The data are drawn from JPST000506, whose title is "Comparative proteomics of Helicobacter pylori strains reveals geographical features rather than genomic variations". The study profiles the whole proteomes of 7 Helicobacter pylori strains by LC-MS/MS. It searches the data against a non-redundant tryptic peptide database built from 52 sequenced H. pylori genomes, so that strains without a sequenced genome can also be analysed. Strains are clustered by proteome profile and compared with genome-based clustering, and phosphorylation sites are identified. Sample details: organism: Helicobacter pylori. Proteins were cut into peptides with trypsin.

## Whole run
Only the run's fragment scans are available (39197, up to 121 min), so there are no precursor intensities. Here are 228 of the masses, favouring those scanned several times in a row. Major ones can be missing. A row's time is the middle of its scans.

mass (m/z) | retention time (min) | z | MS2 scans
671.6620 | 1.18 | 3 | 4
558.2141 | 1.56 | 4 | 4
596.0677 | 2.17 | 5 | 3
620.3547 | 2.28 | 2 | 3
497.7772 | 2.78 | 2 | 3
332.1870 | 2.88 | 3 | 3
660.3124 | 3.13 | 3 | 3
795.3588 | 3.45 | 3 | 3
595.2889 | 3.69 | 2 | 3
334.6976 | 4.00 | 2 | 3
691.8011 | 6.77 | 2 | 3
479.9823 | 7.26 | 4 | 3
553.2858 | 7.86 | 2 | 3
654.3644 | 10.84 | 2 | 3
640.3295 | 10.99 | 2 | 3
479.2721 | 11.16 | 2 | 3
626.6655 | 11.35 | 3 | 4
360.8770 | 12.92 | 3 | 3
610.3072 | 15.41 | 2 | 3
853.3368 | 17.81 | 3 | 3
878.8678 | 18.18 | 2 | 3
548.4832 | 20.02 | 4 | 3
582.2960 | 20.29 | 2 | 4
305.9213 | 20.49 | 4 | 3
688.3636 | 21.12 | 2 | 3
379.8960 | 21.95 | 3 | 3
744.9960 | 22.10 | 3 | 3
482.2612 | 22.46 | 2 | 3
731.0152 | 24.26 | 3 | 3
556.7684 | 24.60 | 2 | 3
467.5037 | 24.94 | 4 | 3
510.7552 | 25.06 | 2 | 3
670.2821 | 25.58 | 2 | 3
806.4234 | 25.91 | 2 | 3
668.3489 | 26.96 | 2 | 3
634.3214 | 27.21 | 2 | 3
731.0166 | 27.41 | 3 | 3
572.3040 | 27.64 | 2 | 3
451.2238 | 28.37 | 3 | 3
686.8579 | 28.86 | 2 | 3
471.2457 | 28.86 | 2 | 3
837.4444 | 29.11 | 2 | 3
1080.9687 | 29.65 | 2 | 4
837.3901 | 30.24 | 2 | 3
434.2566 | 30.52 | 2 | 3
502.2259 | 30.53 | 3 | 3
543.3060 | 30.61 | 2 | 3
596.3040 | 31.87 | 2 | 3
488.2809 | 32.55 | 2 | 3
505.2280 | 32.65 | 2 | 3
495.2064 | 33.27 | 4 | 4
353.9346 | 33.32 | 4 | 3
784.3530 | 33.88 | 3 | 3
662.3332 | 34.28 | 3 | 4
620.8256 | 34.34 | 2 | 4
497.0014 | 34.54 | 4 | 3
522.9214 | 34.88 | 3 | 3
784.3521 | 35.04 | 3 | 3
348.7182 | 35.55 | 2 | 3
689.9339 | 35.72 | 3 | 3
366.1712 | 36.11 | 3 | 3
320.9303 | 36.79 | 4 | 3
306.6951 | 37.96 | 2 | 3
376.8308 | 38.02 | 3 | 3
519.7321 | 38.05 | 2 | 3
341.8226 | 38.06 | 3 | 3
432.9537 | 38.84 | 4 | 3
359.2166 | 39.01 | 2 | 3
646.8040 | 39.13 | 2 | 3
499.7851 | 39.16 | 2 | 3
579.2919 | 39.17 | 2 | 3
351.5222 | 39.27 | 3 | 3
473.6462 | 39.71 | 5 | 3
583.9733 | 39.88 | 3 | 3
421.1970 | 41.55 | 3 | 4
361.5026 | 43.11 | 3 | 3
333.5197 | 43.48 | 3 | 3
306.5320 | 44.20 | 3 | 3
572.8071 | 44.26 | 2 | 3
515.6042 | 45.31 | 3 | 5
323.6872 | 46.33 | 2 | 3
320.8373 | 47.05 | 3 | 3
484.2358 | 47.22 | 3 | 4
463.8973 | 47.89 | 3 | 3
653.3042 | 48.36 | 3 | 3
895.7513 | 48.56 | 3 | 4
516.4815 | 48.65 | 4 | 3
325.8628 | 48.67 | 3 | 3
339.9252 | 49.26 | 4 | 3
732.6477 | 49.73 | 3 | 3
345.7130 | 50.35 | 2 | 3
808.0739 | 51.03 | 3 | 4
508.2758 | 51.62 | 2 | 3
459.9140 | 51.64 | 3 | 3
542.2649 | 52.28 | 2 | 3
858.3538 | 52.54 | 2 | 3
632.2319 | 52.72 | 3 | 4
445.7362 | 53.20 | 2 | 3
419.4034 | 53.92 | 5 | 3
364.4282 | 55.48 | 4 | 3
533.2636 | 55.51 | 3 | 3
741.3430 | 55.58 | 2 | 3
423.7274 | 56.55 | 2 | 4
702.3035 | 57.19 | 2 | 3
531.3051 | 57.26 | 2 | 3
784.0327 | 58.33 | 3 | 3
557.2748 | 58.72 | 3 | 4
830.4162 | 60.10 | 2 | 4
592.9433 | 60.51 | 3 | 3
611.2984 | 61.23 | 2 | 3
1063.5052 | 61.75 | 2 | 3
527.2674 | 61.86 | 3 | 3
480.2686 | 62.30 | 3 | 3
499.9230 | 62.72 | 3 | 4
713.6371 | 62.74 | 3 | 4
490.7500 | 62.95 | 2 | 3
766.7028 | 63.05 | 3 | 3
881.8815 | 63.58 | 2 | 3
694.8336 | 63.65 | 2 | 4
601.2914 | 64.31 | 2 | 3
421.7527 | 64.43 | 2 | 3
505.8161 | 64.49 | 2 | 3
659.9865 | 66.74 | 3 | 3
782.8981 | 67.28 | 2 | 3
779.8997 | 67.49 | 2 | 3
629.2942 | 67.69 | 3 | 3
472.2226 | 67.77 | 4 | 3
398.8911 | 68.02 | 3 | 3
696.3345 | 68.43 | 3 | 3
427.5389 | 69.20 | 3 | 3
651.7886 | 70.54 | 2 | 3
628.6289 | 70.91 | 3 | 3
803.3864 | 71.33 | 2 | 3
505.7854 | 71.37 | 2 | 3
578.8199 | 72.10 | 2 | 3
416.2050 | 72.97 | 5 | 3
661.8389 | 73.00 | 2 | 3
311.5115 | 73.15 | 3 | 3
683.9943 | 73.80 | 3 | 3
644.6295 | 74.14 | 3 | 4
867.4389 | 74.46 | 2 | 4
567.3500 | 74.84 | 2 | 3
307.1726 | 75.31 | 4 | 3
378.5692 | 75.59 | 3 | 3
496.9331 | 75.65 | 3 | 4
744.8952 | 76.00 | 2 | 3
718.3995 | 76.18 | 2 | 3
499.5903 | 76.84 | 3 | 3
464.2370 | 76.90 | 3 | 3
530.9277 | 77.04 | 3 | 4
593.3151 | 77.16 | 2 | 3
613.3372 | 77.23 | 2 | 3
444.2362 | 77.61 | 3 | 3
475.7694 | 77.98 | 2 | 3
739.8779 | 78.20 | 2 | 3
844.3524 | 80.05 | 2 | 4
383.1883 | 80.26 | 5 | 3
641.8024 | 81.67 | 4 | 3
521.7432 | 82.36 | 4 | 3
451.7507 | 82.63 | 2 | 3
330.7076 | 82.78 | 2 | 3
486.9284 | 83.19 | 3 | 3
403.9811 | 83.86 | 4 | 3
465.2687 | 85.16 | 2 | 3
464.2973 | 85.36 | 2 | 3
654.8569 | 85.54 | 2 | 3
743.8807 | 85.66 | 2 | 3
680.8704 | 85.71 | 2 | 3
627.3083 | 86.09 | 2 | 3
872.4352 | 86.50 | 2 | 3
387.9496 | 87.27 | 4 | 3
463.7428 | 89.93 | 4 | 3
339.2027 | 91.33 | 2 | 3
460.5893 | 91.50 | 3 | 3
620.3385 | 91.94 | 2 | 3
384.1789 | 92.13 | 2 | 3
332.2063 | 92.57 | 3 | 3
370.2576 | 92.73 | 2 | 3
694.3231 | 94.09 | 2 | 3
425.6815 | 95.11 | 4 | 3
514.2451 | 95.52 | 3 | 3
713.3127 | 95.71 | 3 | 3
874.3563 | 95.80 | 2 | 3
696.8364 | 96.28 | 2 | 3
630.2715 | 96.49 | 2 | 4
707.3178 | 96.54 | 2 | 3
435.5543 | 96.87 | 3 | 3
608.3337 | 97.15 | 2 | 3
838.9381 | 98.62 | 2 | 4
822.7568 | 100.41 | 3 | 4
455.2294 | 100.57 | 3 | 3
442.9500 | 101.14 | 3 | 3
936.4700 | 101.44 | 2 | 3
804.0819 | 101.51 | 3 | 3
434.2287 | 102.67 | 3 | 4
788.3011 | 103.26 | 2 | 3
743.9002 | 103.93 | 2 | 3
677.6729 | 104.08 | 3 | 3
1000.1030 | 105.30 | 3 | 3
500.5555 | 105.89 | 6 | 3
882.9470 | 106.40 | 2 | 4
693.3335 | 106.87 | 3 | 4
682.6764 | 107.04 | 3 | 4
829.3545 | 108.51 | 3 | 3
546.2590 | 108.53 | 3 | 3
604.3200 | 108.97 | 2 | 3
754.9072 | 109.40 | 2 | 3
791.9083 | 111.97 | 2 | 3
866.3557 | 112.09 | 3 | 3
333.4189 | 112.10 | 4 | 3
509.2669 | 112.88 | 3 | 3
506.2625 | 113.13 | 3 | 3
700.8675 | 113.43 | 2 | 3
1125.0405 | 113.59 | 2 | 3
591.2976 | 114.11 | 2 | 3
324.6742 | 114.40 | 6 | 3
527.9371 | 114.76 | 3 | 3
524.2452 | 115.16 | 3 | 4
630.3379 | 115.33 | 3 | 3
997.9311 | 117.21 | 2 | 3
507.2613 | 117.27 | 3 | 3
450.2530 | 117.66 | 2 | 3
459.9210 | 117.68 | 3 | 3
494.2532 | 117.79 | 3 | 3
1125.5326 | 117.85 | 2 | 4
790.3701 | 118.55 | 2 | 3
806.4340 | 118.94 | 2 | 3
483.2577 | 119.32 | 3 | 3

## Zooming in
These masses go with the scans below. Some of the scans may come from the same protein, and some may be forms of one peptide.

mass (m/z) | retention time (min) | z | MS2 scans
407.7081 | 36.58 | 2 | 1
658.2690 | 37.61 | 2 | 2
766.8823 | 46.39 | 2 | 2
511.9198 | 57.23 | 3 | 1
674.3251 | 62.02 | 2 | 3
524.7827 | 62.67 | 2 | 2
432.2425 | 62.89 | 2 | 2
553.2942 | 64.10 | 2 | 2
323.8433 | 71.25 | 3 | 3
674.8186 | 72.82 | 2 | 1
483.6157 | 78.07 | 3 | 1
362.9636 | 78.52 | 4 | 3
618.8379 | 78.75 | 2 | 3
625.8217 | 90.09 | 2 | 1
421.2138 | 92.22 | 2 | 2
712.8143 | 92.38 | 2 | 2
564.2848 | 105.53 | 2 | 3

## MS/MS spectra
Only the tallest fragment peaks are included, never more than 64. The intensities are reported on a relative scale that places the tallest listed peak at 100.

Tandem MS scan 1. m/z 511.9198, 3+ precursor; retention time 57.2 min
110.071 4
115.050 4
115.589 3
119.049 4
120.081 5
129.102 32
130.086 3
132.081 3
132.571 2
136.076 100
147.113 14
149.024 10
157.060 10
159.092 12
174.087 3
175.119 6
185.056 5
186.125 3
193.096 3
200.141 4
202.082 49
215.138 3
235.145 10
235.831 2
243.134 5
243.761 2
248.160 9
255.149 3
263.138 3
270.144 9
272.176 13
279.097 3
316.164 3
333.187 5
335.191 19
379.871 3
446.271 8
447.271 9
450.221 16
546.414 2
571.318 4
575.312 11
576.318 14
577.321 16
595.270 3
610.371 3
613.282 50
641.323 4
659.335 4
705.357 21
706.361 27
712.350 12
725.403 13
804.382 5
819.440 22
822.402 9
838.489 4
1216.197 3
Potential peptides:
1. GKLESGSYVYN(+0.98)STK: 0.99
Annotation: imm. Y at 136.076; y5 at 613.282; y1-18 at 129.102; y3 at 335.191; y4 at 450.221; y1 at 147.113; y3-18^2 at 159.092; y6 at 712.350; YV-28 internal at 235.145; b8 at 822.402; y2 at 248.160; LE internal at 243.134; b8-18 at 804.382; b7 at 659.335; b7-18 at 641.323; LE-28 internal at 215.138; y5-18 at 595.270; YN(+0.98) internal at 279.097; YV internal at 263.138; b2 at 186.125; y1-17 at 130.086

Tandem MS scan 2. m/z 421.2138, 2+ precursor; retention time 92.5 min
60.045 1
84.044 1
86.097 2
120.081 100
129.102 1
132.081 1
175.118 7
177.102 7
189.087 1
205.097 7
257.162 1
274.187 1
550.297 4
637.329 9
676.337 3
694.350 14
Potential peptides:
1. FGSEFVR: 0.99
Annotation: imm. F at 120.081; y6 at 694.350; y5 at 637.329; y1 at 175.118; a2 at 177.102; b2 at 205.097; y4 at 550.297; y6-18 at 676.337; y2 at 274.187; imm. E-18 at 84.044; y2-17 at 257.162; imm. S at 60.045

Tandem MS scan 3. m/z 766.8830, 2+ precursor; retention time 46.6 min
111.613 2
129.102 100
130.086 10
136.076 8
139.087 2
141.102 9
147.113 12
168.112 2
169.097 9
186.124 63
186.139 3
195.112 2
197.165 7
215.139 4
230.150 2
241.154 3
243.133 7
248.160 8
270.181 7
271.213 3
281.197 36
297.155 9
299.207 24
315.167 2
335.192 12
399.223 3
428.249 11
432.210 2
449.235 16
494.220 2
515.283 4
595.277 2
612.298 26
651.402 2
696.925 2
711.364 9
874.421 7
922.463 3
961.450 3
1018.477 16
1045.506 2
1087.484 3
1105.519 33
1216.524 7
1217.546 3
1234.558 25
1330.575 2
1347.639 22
Against scan 1, the neutral mass is about 0.99 Da lighter. The peaks in common include that scan's b2, y1, y2 and y3. Shifted by that mass: scan 1's y4 to 449.235, y5 to 612.298, y6 to 711.364.
Potential peptides:
1. GKLESGSYVYNSTK: 0.99
Annotation: y1-18 at 129.102; b2 at 186.124; b3-18 at 281.197; y10 at 1105.519; y5 at 612.298; y11 at 1234.558; b3 at 299.207; y12 at 1347.639; y9 at 1018.477; y4 at 449.235; y1 at 147.113; y3 at 335.192; b4 at 428.249; y1-17 at 130.086; y6 at 711.364; b2-17 at 169.097; imm. Y at 136.076; y2 at 248.160; y7 at 874.421; LE internal at 243.133; LE-28 internal at 215.139; b5 at 515.283; a3 at 271.213; y4-17 at 432.210; b2-18 at 168.112; y2-18 at 230.150; y5-17 at 595.277

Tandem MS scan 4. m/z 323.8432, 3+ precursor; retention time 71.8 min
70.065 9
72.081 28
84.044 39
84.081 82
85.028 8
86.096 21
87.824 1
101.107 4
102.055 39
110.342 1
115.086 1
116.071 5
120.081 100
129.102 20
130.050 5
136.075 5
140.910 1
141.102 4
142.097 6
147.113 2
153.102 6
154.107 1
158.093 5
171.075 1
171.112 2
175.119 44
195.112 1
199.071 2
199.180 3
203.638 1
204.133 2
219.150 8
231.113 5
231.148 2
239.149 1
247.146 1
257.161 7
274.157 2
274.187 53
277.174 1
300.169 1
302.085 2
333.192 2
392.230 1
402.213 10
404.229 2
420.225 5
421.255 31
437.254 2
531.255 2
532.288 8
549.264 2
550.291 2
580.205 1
Against scan 2, this peptide measures about 128.09 Da heavier. Shared peaks include that scan's y1 and y2. Moved by the same mass: that scan's b2 to 333.192 (b3 here).
Potential peptides:
1. KFGSEFVR: 0.99
Annotation: imm. F at 120.081; imm. K-17 at 84.081; y2 at 274.187; y1 at 175.119; imm. E-18 at 84.044; imm. E at 102.055; y3 at 421.255; imm. V at 72.081; b4-18 at 402.213; FV-28 internal at 219.150; y4-18 at 532.288; y2-17 at 257.161; y1-17 at 158.093; b4 at 420.225; a1 at 101.107; b3 at 333.192; b5-18 at 531.255; b5 at 549.264; y3-17 at 404.229; a4 at 392.230; FV internal at 247.146

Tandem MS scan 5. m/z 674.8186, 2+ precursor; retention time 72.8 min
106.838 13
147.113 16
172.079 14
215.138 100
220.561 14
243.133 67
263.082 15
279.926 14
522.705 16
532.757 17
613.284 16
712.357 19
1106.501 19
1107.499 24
Compared with scan 1, the neutral mass is about 185.11 Da lighter. The peaks in common include that scan's y1, y5 and y6.
Potential peptides:
1. LESGSYVYN(+0.98)STK: 0.75
Annotation: a2 at 215.138; b2 at 243.133; y10+i at 1107.499; y6 at 712.357; y10 at 1106.501; y5 at 613.284; y1 at 147.113

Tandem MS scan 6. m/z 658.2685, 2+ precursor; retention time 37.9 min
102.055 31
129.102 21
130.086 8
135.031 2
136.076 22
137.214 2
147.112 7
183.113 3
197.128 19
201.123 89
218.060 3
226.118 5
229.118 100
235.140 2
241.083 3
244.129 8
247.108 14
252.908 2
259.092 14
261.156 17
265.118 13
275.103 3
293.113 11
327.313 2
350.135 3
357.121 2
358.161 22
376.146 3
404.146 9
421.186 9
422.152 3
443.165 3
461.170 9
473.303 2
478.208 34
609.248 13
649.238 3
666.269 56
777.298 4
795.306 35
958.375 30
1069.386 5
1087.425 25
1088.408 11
Potential peptides:
1. VEEYEGMGC(+57.02)NK: 0.99
Annotation: b2 at 229.118; a2 at 201.123; y6 at 666.269; y7 at 795.306; y4 at 478.208; imm. E at 102.055; y8 at 958.375; y9 at 1087.425; imm. Y at 136.076; b3 at 358.161; y1-18 at 129.102; y2 at 261.156; EE internal at 259.092; EY-28 internal at 265.118; y5 at 609.248; EY internal at 293.113; y3 at 421.186; EEY-18 internal at 404.146; y2-17 at 244.129; y1-17 at 130.086; y1 at 147.112; y7-18 at 777.298; EEY internal at 422.152; EY-18 internal at 275.103; YEG internal at 350.135; y6-17 at 649.238; EE-18 internal at 241.083; GC(+57.02) internal at 218.060

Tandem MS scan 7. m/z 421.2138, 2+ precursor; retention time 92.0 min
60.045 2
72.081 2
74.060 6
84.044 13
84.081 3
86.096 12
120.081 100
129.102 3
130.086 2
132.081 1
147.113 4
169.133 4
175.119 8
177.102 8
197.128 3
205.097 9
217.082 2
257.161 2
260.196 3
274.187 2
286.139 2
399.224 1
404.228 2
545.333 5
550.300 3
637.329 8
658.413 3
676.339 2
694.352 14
The same precursor as scan 2. Shared peaks include that scan's b2, y1, y2, y4, y5 and y6.
Potential peptides:
1. FGSEFVR: 0.99
Annotation: imm. F at 120.081; y6 at 694.352; imm. E-18 at 84.044; b2 at 205.097; y5 at 637.329; a2 at 177.102; y1 at 175.119; y4 at 550.300; y6-18 at 676.339; y2 at 274.187; y2-17 at 257.161; imm. S at 60.045; imm. V at 72.081; SE internal at 217.082; y3-17 at 404.228

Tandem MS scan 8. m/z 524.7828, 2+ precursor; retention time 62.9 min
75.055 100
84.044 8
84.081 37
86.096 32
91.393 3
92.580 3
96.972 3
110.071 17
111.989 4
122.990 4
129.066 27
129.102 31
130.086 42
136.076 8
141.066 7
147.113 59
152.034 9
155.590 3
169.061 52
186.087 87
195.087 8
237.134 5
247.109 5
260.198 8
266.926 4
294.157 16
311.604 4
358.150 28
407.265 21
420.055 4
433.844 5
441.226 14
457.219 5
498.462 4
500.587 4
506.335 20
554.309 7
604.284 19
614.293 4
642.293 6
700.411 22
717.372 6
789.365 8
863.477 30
Potential peptides:
1. GQYGHVFIK: 0.99
Annotation: b2 at 186.087; y1 at 147.113; b2-17 at 169.061; y1-17 at 130.086; imm. K-17 at 84.081; imm. L/I at 86.096; y1-18 at 129.102; y7 at 863.477; YGH internal at 358.150; y6 at 700.411; y3 at 407.265; y4 at 506.335; imm. H at 110.071; GHV internal at 294.157; GHVF internal at 441.226; imm. Q-17 at 84.044; b7 at 789.365; GH internal at 195.087; y2 at 260.198; imm. Y at 136.076; b6 at 642.293; HV internal at 237.134; YGHV internal at 457.219

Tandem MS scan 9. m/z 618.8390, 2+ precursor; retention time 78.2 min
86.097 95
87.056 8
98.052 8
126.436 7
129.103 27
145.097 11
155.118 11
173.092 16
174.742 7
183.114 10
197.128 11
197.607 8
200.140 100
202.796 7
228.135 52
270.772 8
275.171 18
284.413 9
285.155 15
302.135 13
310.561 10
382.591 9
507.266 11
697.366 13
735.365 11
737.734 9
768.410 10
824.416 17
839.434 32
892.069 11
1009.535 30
Potential peptides:
1. NIGIAAH(+57.02)IDAGK: 0.60
2. NIGIAAHID(+57.02)AGK: 0.10
The peaks do not settle the modification site.
Annotation (top candidate): a2 at 200.140; imm. L/I at 86.097; b2 at 228.135; y8 at 839.434; y10 at 1009.535; y1-18 at 129.103; y3 at 275.171; b3 at 285.155; y6 at 697.366; y7 at 768.410; a1 at 87.056

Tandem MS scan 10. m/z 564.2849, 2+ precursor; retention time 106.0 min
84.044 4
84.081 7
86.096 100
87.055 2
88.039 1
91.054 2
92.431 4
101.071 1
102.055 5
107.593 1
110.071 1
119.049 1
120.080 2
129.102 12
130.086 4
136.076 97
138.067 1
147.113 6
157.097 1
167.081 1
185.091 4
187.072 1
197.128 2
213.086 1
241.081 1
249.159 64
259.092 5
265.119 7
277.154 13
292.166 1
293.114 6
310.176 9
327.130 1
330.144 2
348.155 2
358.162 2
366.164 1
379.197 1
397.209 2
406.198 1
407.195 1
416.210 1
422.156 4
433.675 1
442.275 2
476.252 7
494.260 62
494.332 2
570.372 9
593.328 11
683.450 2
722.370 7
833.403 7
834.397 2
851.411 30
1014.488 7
Potential peptides:
1. LYEEVPSYK: 0.99
Annotation: imm. L/I at 86.096; imm. Y at 136.076; a2 at 249.159; y4 at 494.260; y7 at 851.411; b2 at 277.154; y1-18 at 129.102; y5 at 593.328; y2 at 310.176; y4-18 at 476.252; y6 at 722.370; y8 at 1014.488; y7-18 at 833.403; imm. K-17 at 84.081; YE-28 internal at 265.119; y1 at 147.113; YE internal at 293.114; EE internal at 259.092; imm. E at 102.055; YEE internal at 422.156; imm. E-18 at 84.044; y1-17 at 130.086; PS internal at 185.091; y3 at 397.209; PSY internal at 348.155; VP internal at 197.128; PSY-18 internal at 330.144; y7-17 at 834.397; EEV internal at 358.162; b3 at 406.198; EE-18 internal at 241.081; y2-18 at 292.166; PS-18 internal at 167.081; y3-18 at 379.197; PS-28 internal at 157.097

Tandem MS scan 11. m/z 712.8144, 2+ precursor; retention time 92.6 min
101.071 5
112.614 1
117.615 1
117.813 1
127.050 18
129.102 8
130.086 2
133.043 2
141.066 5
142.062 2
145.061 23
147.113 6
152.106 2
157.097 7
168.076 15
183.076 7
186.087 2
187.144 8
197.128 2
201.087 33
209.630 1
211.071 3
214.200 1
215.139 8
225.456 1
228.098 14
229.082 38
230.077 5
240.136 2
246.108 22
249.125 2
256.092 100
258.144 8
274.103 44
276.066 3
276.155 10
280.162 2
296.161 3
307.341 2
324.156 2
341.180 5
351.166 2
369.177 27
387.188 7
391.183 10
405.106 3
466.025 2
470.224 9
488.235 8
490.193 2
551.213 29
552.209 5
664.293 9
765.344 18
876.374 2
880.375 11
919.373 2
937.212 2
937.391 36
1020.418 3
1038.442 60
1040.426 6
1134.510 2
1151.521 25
Potential peptides:
1. (+57.02)-DTLTGDTLC(+57.02)DEK: 0.60
2. D(+57.02)TLTGDTLC(+57.02)DEK: 0.10
The peaks do not settle the modification site.
Annotation (top candidate): b2-18 at 256.092; y9 at 1038.442; b2 at 274.103; y8 at 937.391; y4 at 551.213; b3-18 at 369.177; y10 at 1151.521; a1 at 145.061; a2 at 246.108; y6 at 765.344; y7 at 880.375; y2 at 276.155; y3 at 391.183; y5 at 664.293; b4-18 at 470.224; TL internal at 215.139; b4 at 488.235; y2-18 at 258.144; TL-28 internal at 187.144; y1-18 at 129.102; b3 at 387.188; y1 at 147.113; C(+57.02)DE internal at 405.106; C(+57.02)D internal at 276.066; y1-17 at 130.086; y8-18 at 919.373; imm. C(cam) at 133.043; TL-18 internal at 197.128; DTLC(+57.02) internal at 490.193

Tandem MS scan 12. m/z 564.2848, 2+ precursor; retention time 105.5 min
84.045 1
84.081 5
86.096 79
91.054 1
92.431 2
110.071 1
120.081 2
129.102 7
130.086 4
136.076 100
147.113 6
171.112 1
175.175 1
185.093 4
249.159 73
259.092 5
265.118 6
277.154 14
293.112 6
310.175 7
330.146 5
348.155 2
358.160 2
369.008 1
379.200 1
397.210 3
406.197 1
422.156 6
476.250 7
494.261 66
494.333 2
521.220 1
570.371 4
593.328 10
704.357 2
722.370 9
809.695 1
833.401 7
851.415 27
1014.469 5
The same precursor as scan 10. The peaks in common include that scan's y1, y2, y3, y4, y5, y6, y7 and y8.
Potential peptides:
1. LYEEVPSYK: 0.99
Annotation: imm. Y at 136.076; imm. L/I at 86.096; a2 at 249.159; y4 at 494.261; y7 at 851.415; b2 at 277.154; y5 at 593.328; y6 at 722.370; y2 at 310.175; y7-18 at 833.401; y1-18 at 129.102; y4-18 at 476.250; YEE internal at 422.156; y1 at 147.113; YE-28 internal at 265.118; YE internal at 293.112; EE internal at 259.092; imm. K-17 at 84.081; y8 at 1014.469; PSY-18 internal at 330.146; PS internal at 185.093; y1-17 at 130.086; y3 at 397.210; y6-18 at 704.357; PSY internal at 348.155; EEV internal at 358.160; YEEV internal at 521.220; b3 at 406.197; imm. E-18 at 84.045; y3-18 at 379.200

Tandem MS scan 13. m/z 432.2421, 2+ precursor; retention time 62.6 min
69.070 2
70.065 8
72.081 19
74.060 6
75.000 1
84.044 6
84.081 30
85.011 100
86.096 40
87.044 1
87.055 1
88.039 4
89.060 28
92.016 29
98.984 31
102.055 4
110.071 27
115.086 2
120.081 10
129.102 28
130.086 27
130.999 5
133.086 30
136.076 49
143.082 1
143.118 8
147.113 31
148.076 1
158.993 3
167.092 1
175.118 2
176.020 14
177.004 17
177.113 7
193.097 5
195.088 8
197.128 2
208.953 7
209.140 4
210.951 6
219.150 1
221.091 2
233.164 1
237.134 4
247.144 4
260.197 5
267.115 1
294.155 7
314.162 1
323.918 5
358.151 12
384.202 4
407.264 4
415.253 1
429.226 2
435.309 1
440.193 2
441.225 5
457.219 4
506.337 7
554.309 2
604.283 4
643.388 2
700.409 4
Relative to scan 8, the neutral mass is about 185.08 Da lighter. Shared peaks include scan 8's y1, y2, y3, y4 and y6. Moved by the same mass: that scan's b6 to 457.219 (b4 here), b7 to 604.283 (b5 here).
Potential peptides:
1. YGHVFIK: 0.99
Annotation: imm. Y at 136.076; imm. L/I at 86.096; y1 at 147.113; imm. K-17 at 84.081; y1-18 at 129.102; imm. H at 110.071; y1-17 at 130.086; imm. V at 72.081; b3 at 358.151; imm. F at 120.081; y4 at 506.337; GHV internal at 294.155; a2 at 193.097; GHVF internal at 441.225; y2 at 260.197; b5 at 604.283; y3 at 407.264; b4 at 457.219; y6 at 700.409; HVF internal at 384.202; b2 at 221.091; y5 at 643.388; a4 at 429.226

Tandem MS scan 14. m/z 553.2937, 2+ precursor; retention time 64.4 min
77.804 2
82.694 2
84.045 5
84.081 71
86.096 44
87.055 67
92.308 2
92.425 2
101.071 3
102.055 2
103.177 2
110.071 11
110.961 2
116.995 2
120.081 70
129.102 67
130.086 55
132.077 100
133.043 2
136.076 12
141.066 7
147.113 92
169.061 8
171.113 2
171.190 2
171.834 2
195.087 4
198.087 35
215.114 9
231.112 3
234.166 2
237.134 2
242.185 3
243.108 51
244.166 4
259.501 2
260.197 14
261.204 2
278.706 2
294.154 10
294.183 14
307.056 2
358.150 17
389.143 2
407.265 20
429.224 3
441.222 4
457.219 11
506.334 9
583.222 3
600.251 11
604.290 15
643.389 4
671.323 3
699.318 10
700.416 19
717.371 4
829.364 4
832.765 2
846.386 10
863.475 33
Compared with scan 8, this peptide measures about 57.02 Da heavier. The peaks in common include that scan's y1, y2, y3, y4, y6 and y7. Shifted by that mass: scan 8's b2 to 243.108, b6 to 699.318, b7 to 846.386.
Potential peptides:
1. (+57.02)-GQYGHVFIK: 0.70
Annotation: y1 at 147.113; imm. K-17 at 84.081; imm. F at 120.081; a1 at 87.055; y1-18 at 129.102; y1-17 at 130.086; b2 at 243.108; imm. L/I at 86.096; y7 at 863.475; y3 at 407.265; y6 at 700.416; YGH internal at 358.150; y2 at 260.197; imm. Y at 136.076; imm. H at 110.071; b5 at 600.251; YGHV internal at 457.219; b6 at 699.318; b7 at 846.386; GHV internal at 294.154; y4 at 506.334; a2 at 215.114; imm. Q-17 at 84.045; GHVF internal at 441.222; GH internal at 195.087; y5 at 643.389; b7-17 at 829.364; imm. Q at 101.071; a6 at 671.323; y2-18 at 242.185; b5-17 at 583.222; b3-17 at 389.143; HV internal at 237.134

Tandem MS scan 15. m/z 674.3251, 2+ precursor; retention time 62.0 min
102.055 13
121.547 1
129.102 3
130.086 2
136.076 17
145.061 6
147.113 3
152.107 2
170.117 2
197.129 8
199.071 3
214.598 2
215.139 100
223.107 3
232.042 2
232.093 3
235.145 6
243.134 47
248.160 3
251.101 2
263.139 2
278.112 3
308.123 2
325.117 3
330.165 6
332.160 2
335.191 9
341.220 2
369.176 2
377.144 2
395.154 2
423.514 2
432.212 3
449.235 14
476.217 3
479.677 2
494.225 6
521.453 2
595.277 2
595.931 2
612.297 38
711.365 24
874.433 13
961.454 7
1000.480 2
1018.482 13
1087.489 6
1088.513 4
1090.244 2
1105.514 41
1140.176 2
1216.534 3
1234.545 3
Compared with scan 3, the neutral mass is about 185.12 Da lighter. Recurring here: scan 3's y3, y4, y5, y6, y7, y9, y10 and y11. Shifted by that mass: scan 3's b4 to 243.134 (b2 here), b5 to 330.165 (b3 here).
Potential peptides:
1. LESGSYVYNSTK: 0.99
Annotation: a2 at 215.139; b2 at 243.134; y10 at 1105.514; y5 at 612.297; y6 at 711.365; imm. Y at 136.076; y4 at 449.235; imm. E at 102.055; y7 at 874.433; y9 at 1018.482; y3 at 335.191; y8 at 961.454; b3 at 330.165; SG internal at 145.061; YV-28 internal at 235.145; y2 at 248.160; y11 at 1234.545; SGS internal at 232.093; y1 at 147.113; y4-17 at 432.212; y1-18 at 129.102; SY-28 internal at 223.107; YN internal at 278.112; SGSY internal at 395.154; y9-18 at 1000.480; SY internal at 251.101; YV internal at 263.139; GSY internal at 308.123; b4-18 at 369.176; y1-17 at 130.086

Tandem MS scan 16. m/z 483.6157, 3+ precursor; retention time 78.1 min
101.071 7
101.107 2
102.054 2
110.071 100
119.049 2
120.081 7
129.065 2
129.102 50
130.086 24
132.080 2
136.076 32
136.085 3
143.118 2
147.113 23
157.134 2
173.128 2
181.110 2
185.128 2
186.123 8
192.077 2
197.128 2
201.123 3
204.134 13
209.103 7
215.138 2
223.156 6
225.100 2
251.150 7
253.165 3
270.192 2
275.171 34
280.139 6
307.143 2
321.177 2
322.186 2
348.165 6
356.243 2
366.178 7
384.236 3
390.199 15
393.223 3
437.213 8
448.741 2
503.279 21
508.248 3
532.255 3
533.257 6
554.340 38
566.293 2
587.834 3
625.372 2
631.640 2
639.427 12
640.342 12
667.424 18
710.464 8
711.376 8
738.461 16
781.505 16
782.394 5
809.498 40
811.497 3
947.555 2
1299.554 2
Potential peptides:
1. IRNIGIAAHIDAGK: 0.99
Annotation: imm. H at 110.071; y1-18 at 129.102; b8 at 809.498; b5 at 554.340; y3 at 275.171; y1-17 at 130.086; y1 at 147.113; y5 at 503.279; b6 at 667.424; a8 at 781.505; b7 at 738.461; y4 at 390.199; y2 at 204.134; y6 at 640.342; a6 at 639.427; AHID internal at 437.213; y2-18 at 186.123; a7 at 710.464; y7 at 711.376; AH internal at 209.103; HI internal at 251.150; HID internal at 366.178; AG-28 internal at 101.071; HI-28 internal at 223.156; AAH internal at 280.139; b11^2 at 587.834; b2-17 at 253.165; b3 at 384.236; IAAH internal at 393.223; AHI internal at 322.186; b2 at 270.192; IA internal at 185.128; imm. K at 101.107; IA-28 internal at 157.134; AG internal at 129.065; a3 at 356.243; AH-28 internal at 181.110

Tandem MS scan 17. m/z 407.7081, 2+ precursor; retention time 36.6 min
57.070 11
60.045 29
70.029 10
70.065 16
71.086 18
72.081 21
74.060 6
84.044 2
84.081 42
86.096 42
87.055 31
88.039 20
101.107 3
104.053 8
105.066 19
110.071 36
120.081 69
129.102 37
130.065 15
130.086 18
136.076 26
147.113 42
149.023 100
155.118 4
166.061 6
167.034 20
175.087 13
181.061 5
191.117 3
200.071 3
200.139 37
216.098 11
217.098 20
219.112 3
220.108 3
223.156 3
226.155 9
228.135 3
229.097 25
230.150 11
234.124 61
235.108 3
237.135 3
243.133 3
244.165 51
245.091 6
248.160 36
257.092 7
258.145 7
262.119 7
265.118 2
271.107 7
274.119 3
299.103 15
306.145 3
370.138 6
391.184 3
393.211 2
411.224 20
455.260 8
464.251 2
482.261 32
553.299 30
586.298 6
Potential peptides:
1. NFAAYTK: 0.99
Annotation: imm. F at 120.081; a2 at 234.124; y1 at 147.113; imm. K-17 at 84.081; y1-18 at 129.102; y2 at 248.160; y4 at 482.261; a1 at 87.055; y5 at 553.299; imm. Y at 136.076; y3 at 411.224; y1-17 at 130.086; y2-18 at 230.150; b2 at 262.119; imm. T at 74.060; b2-17 at 245.091; AAY internal at 306.145; imm. K at 101.107; y3-18 at 393.211; y4-18 at 464.251

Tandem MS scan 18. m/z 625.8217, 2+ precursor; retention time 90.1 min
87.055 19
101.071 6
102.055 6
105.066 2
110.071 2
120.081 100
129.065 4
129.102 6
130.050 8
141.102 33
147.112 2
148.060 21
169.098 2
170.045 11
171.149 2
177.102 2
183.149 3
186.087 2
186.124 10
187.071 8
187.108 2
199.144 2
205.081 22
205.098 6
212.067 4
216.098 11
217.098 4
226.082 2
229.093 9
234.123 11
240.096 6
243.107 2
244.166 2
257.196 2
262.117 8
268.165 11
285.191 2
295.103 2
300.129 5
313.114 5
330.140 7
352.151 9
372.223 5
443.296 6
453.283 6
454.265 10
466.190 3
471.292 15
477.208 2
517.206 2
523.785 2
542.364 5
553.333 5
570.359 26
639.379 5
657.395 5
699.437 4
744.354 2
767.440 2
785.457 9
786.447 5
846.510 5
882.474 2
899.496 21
Potential peptides:
1. (+57.02)-KVSVVSQNFGE: 0.85
Annotation: imm. F at 120.081; b5 at 570.359; y2 at 205.081; b8 at 899.496; y1 at 148.060; imm. N at 87.055; b4 at 471.292; NF-28 internal at 234.123; b2-17 at 268.165; SQ internal at 216.098; b4-17 at 454.265; b1 at 186.124; b7 at 785.457; y3 at 352.151; y1-18 at 130.050; NF internal at 262.117; y2-18 at 187.071; SQN internal at 330.140; imm. E at 102.055; b4-18 at 453.283; imm. Q at 101.071; a4 at 443.296; FG internal at 205.098; b6 at 657.395; b3 at 372.223; b6-18 at 639.379; a5 at 542.364; b5-17 at 553.333; y4 at 466.190; VV internal at 199.144; b7-18 at 767.440; FG-28 internal at 177.102; VS internal at 187.108; QN internal at 243.107; b2 at 285.191; b8-17 at 882.474; VS-18 internal at 169.098; VV-28 internal at 171.149; SQNF internal at 477.208; a2 at 257.196; b9^2 at 523.785

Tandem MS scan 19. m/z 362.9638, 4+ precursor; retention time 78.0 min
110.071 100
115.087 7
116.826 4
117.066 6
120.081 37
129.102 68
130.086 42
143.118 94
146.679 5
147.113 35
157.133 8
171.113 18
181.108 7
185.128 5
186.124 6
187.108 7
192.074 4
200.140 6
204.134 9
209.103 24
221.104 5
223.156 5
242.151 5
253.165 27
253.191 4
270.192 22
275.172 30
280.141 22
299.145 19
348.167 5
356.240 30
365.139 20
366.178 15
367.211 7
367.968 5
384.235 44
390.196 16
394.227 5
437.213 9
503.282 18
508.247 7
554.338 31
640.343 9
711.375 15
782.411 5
Same neutral mass as scan 16, in a different charge state and at about the same time. Shared peaks include that scan's b5, y1, y2, y3, y4, y5, y6 and y7.
Potential peptides:
1. IRNIGIAAHIDAGK: 0.99
Annotation: imm. H at 110.071; IG-28 internal at 143.118; y1-18 at 129.102; b3 at 384.235; y1-17 at 130.086; y1 at 147.113; b5 at 554.338; y3 at 275.172; a3 at 356.240; b2-17 at 253.165; AH internal at 209.103; AAH internal at 280.141; b2 at 270.192; IG internal at 171.113; y5 at 503.282; y4 at 390.196; y7 at 711.375; HID internal at 366.178; y6 at 640.343; y2 at 204.134; AHID internal at 437.213; IA-28 internal at 157.133; y2-17 at 187.108; AH-28 internal at 181.108; b3-17 at 367.211; y2-18 at 186.124; GIA internal at 242.151; IA internal at 185.128; y8 at 782.411

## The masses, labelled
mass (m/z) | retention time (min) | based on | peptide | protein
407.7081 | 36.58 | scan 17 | NFAAYTK | Catalase-related peroxidase (A0A7K1P2E8)
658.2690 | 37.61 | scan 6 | VEEYEGMGC(+57.02)NK | Catalase-related peroxidase (A0A7K1P2E8)
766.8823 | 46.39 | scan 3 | GKLESGSYVYNSTK | fusA
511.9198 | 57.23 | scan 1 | GKLESGSYVYN(+0.98)STK | fusA
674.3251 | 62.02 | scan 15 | LESGSYVYNSTK | fusA
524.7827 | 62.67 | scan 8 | GQYGHVFIK | fusA
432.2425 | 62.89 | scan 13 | YGHVFIK | fusA
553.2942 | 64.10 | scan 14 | (+57.02)-GQYGHVFIK (uncertain) | fusA, if the peptide is right
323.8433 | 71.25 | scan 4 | KFGSEFVR | rpmA
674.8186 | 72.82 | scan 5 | LESGSYVYN(+0.98)STK (uncertain) | fusA, if the peptide is right
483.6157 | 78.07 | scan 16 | IRNIGIAAHIDAGK | fusA
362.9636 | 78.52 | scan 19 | IRNIGIAAHIDAGK | fusA
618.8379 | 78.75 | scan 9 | NIGIAAH(+57.02)IDAGK (uncertain) | fusA, if the peptide is right
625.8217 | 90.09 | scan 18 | (+57.02)-KVSVVSQNFGE | rpmA
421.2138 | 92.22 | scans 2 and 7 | FGSEFVR | rpmA
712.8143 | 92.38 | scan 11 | (+57.02)-DTLTGDTLC(+57.02)DEK (uncertain) | fusA, if the peptide is right
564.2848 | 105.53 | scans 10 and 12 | LYEEVPSYK | Catalase-related peroxidase (A0A7K1P2E8)

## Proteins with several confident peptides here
- Scans 1, 3, 8, 13, 15, 16 and 19: 5 peptides of Elongation factor G (fusA, P56002). These scans cover residues 10-23, 333-346 and 504-512 of its 692 residues. Scans 5, 9, 11 and 14 may belong here too.
- Scans 2, 4, 7 and 18: 3 peptides of Large ribosomal subunit protein bL27 (rpmA, P56050). These scans cover residues 25-32 and 78-88 of its 88 residues.
- Scans 6, 10, 12 and 17: 3 peptides of Catalase-related peroxidase (F7218_07725, A0A7K1P2E8). These scans cover residues 148-163 and 269-279 of its 314 residues.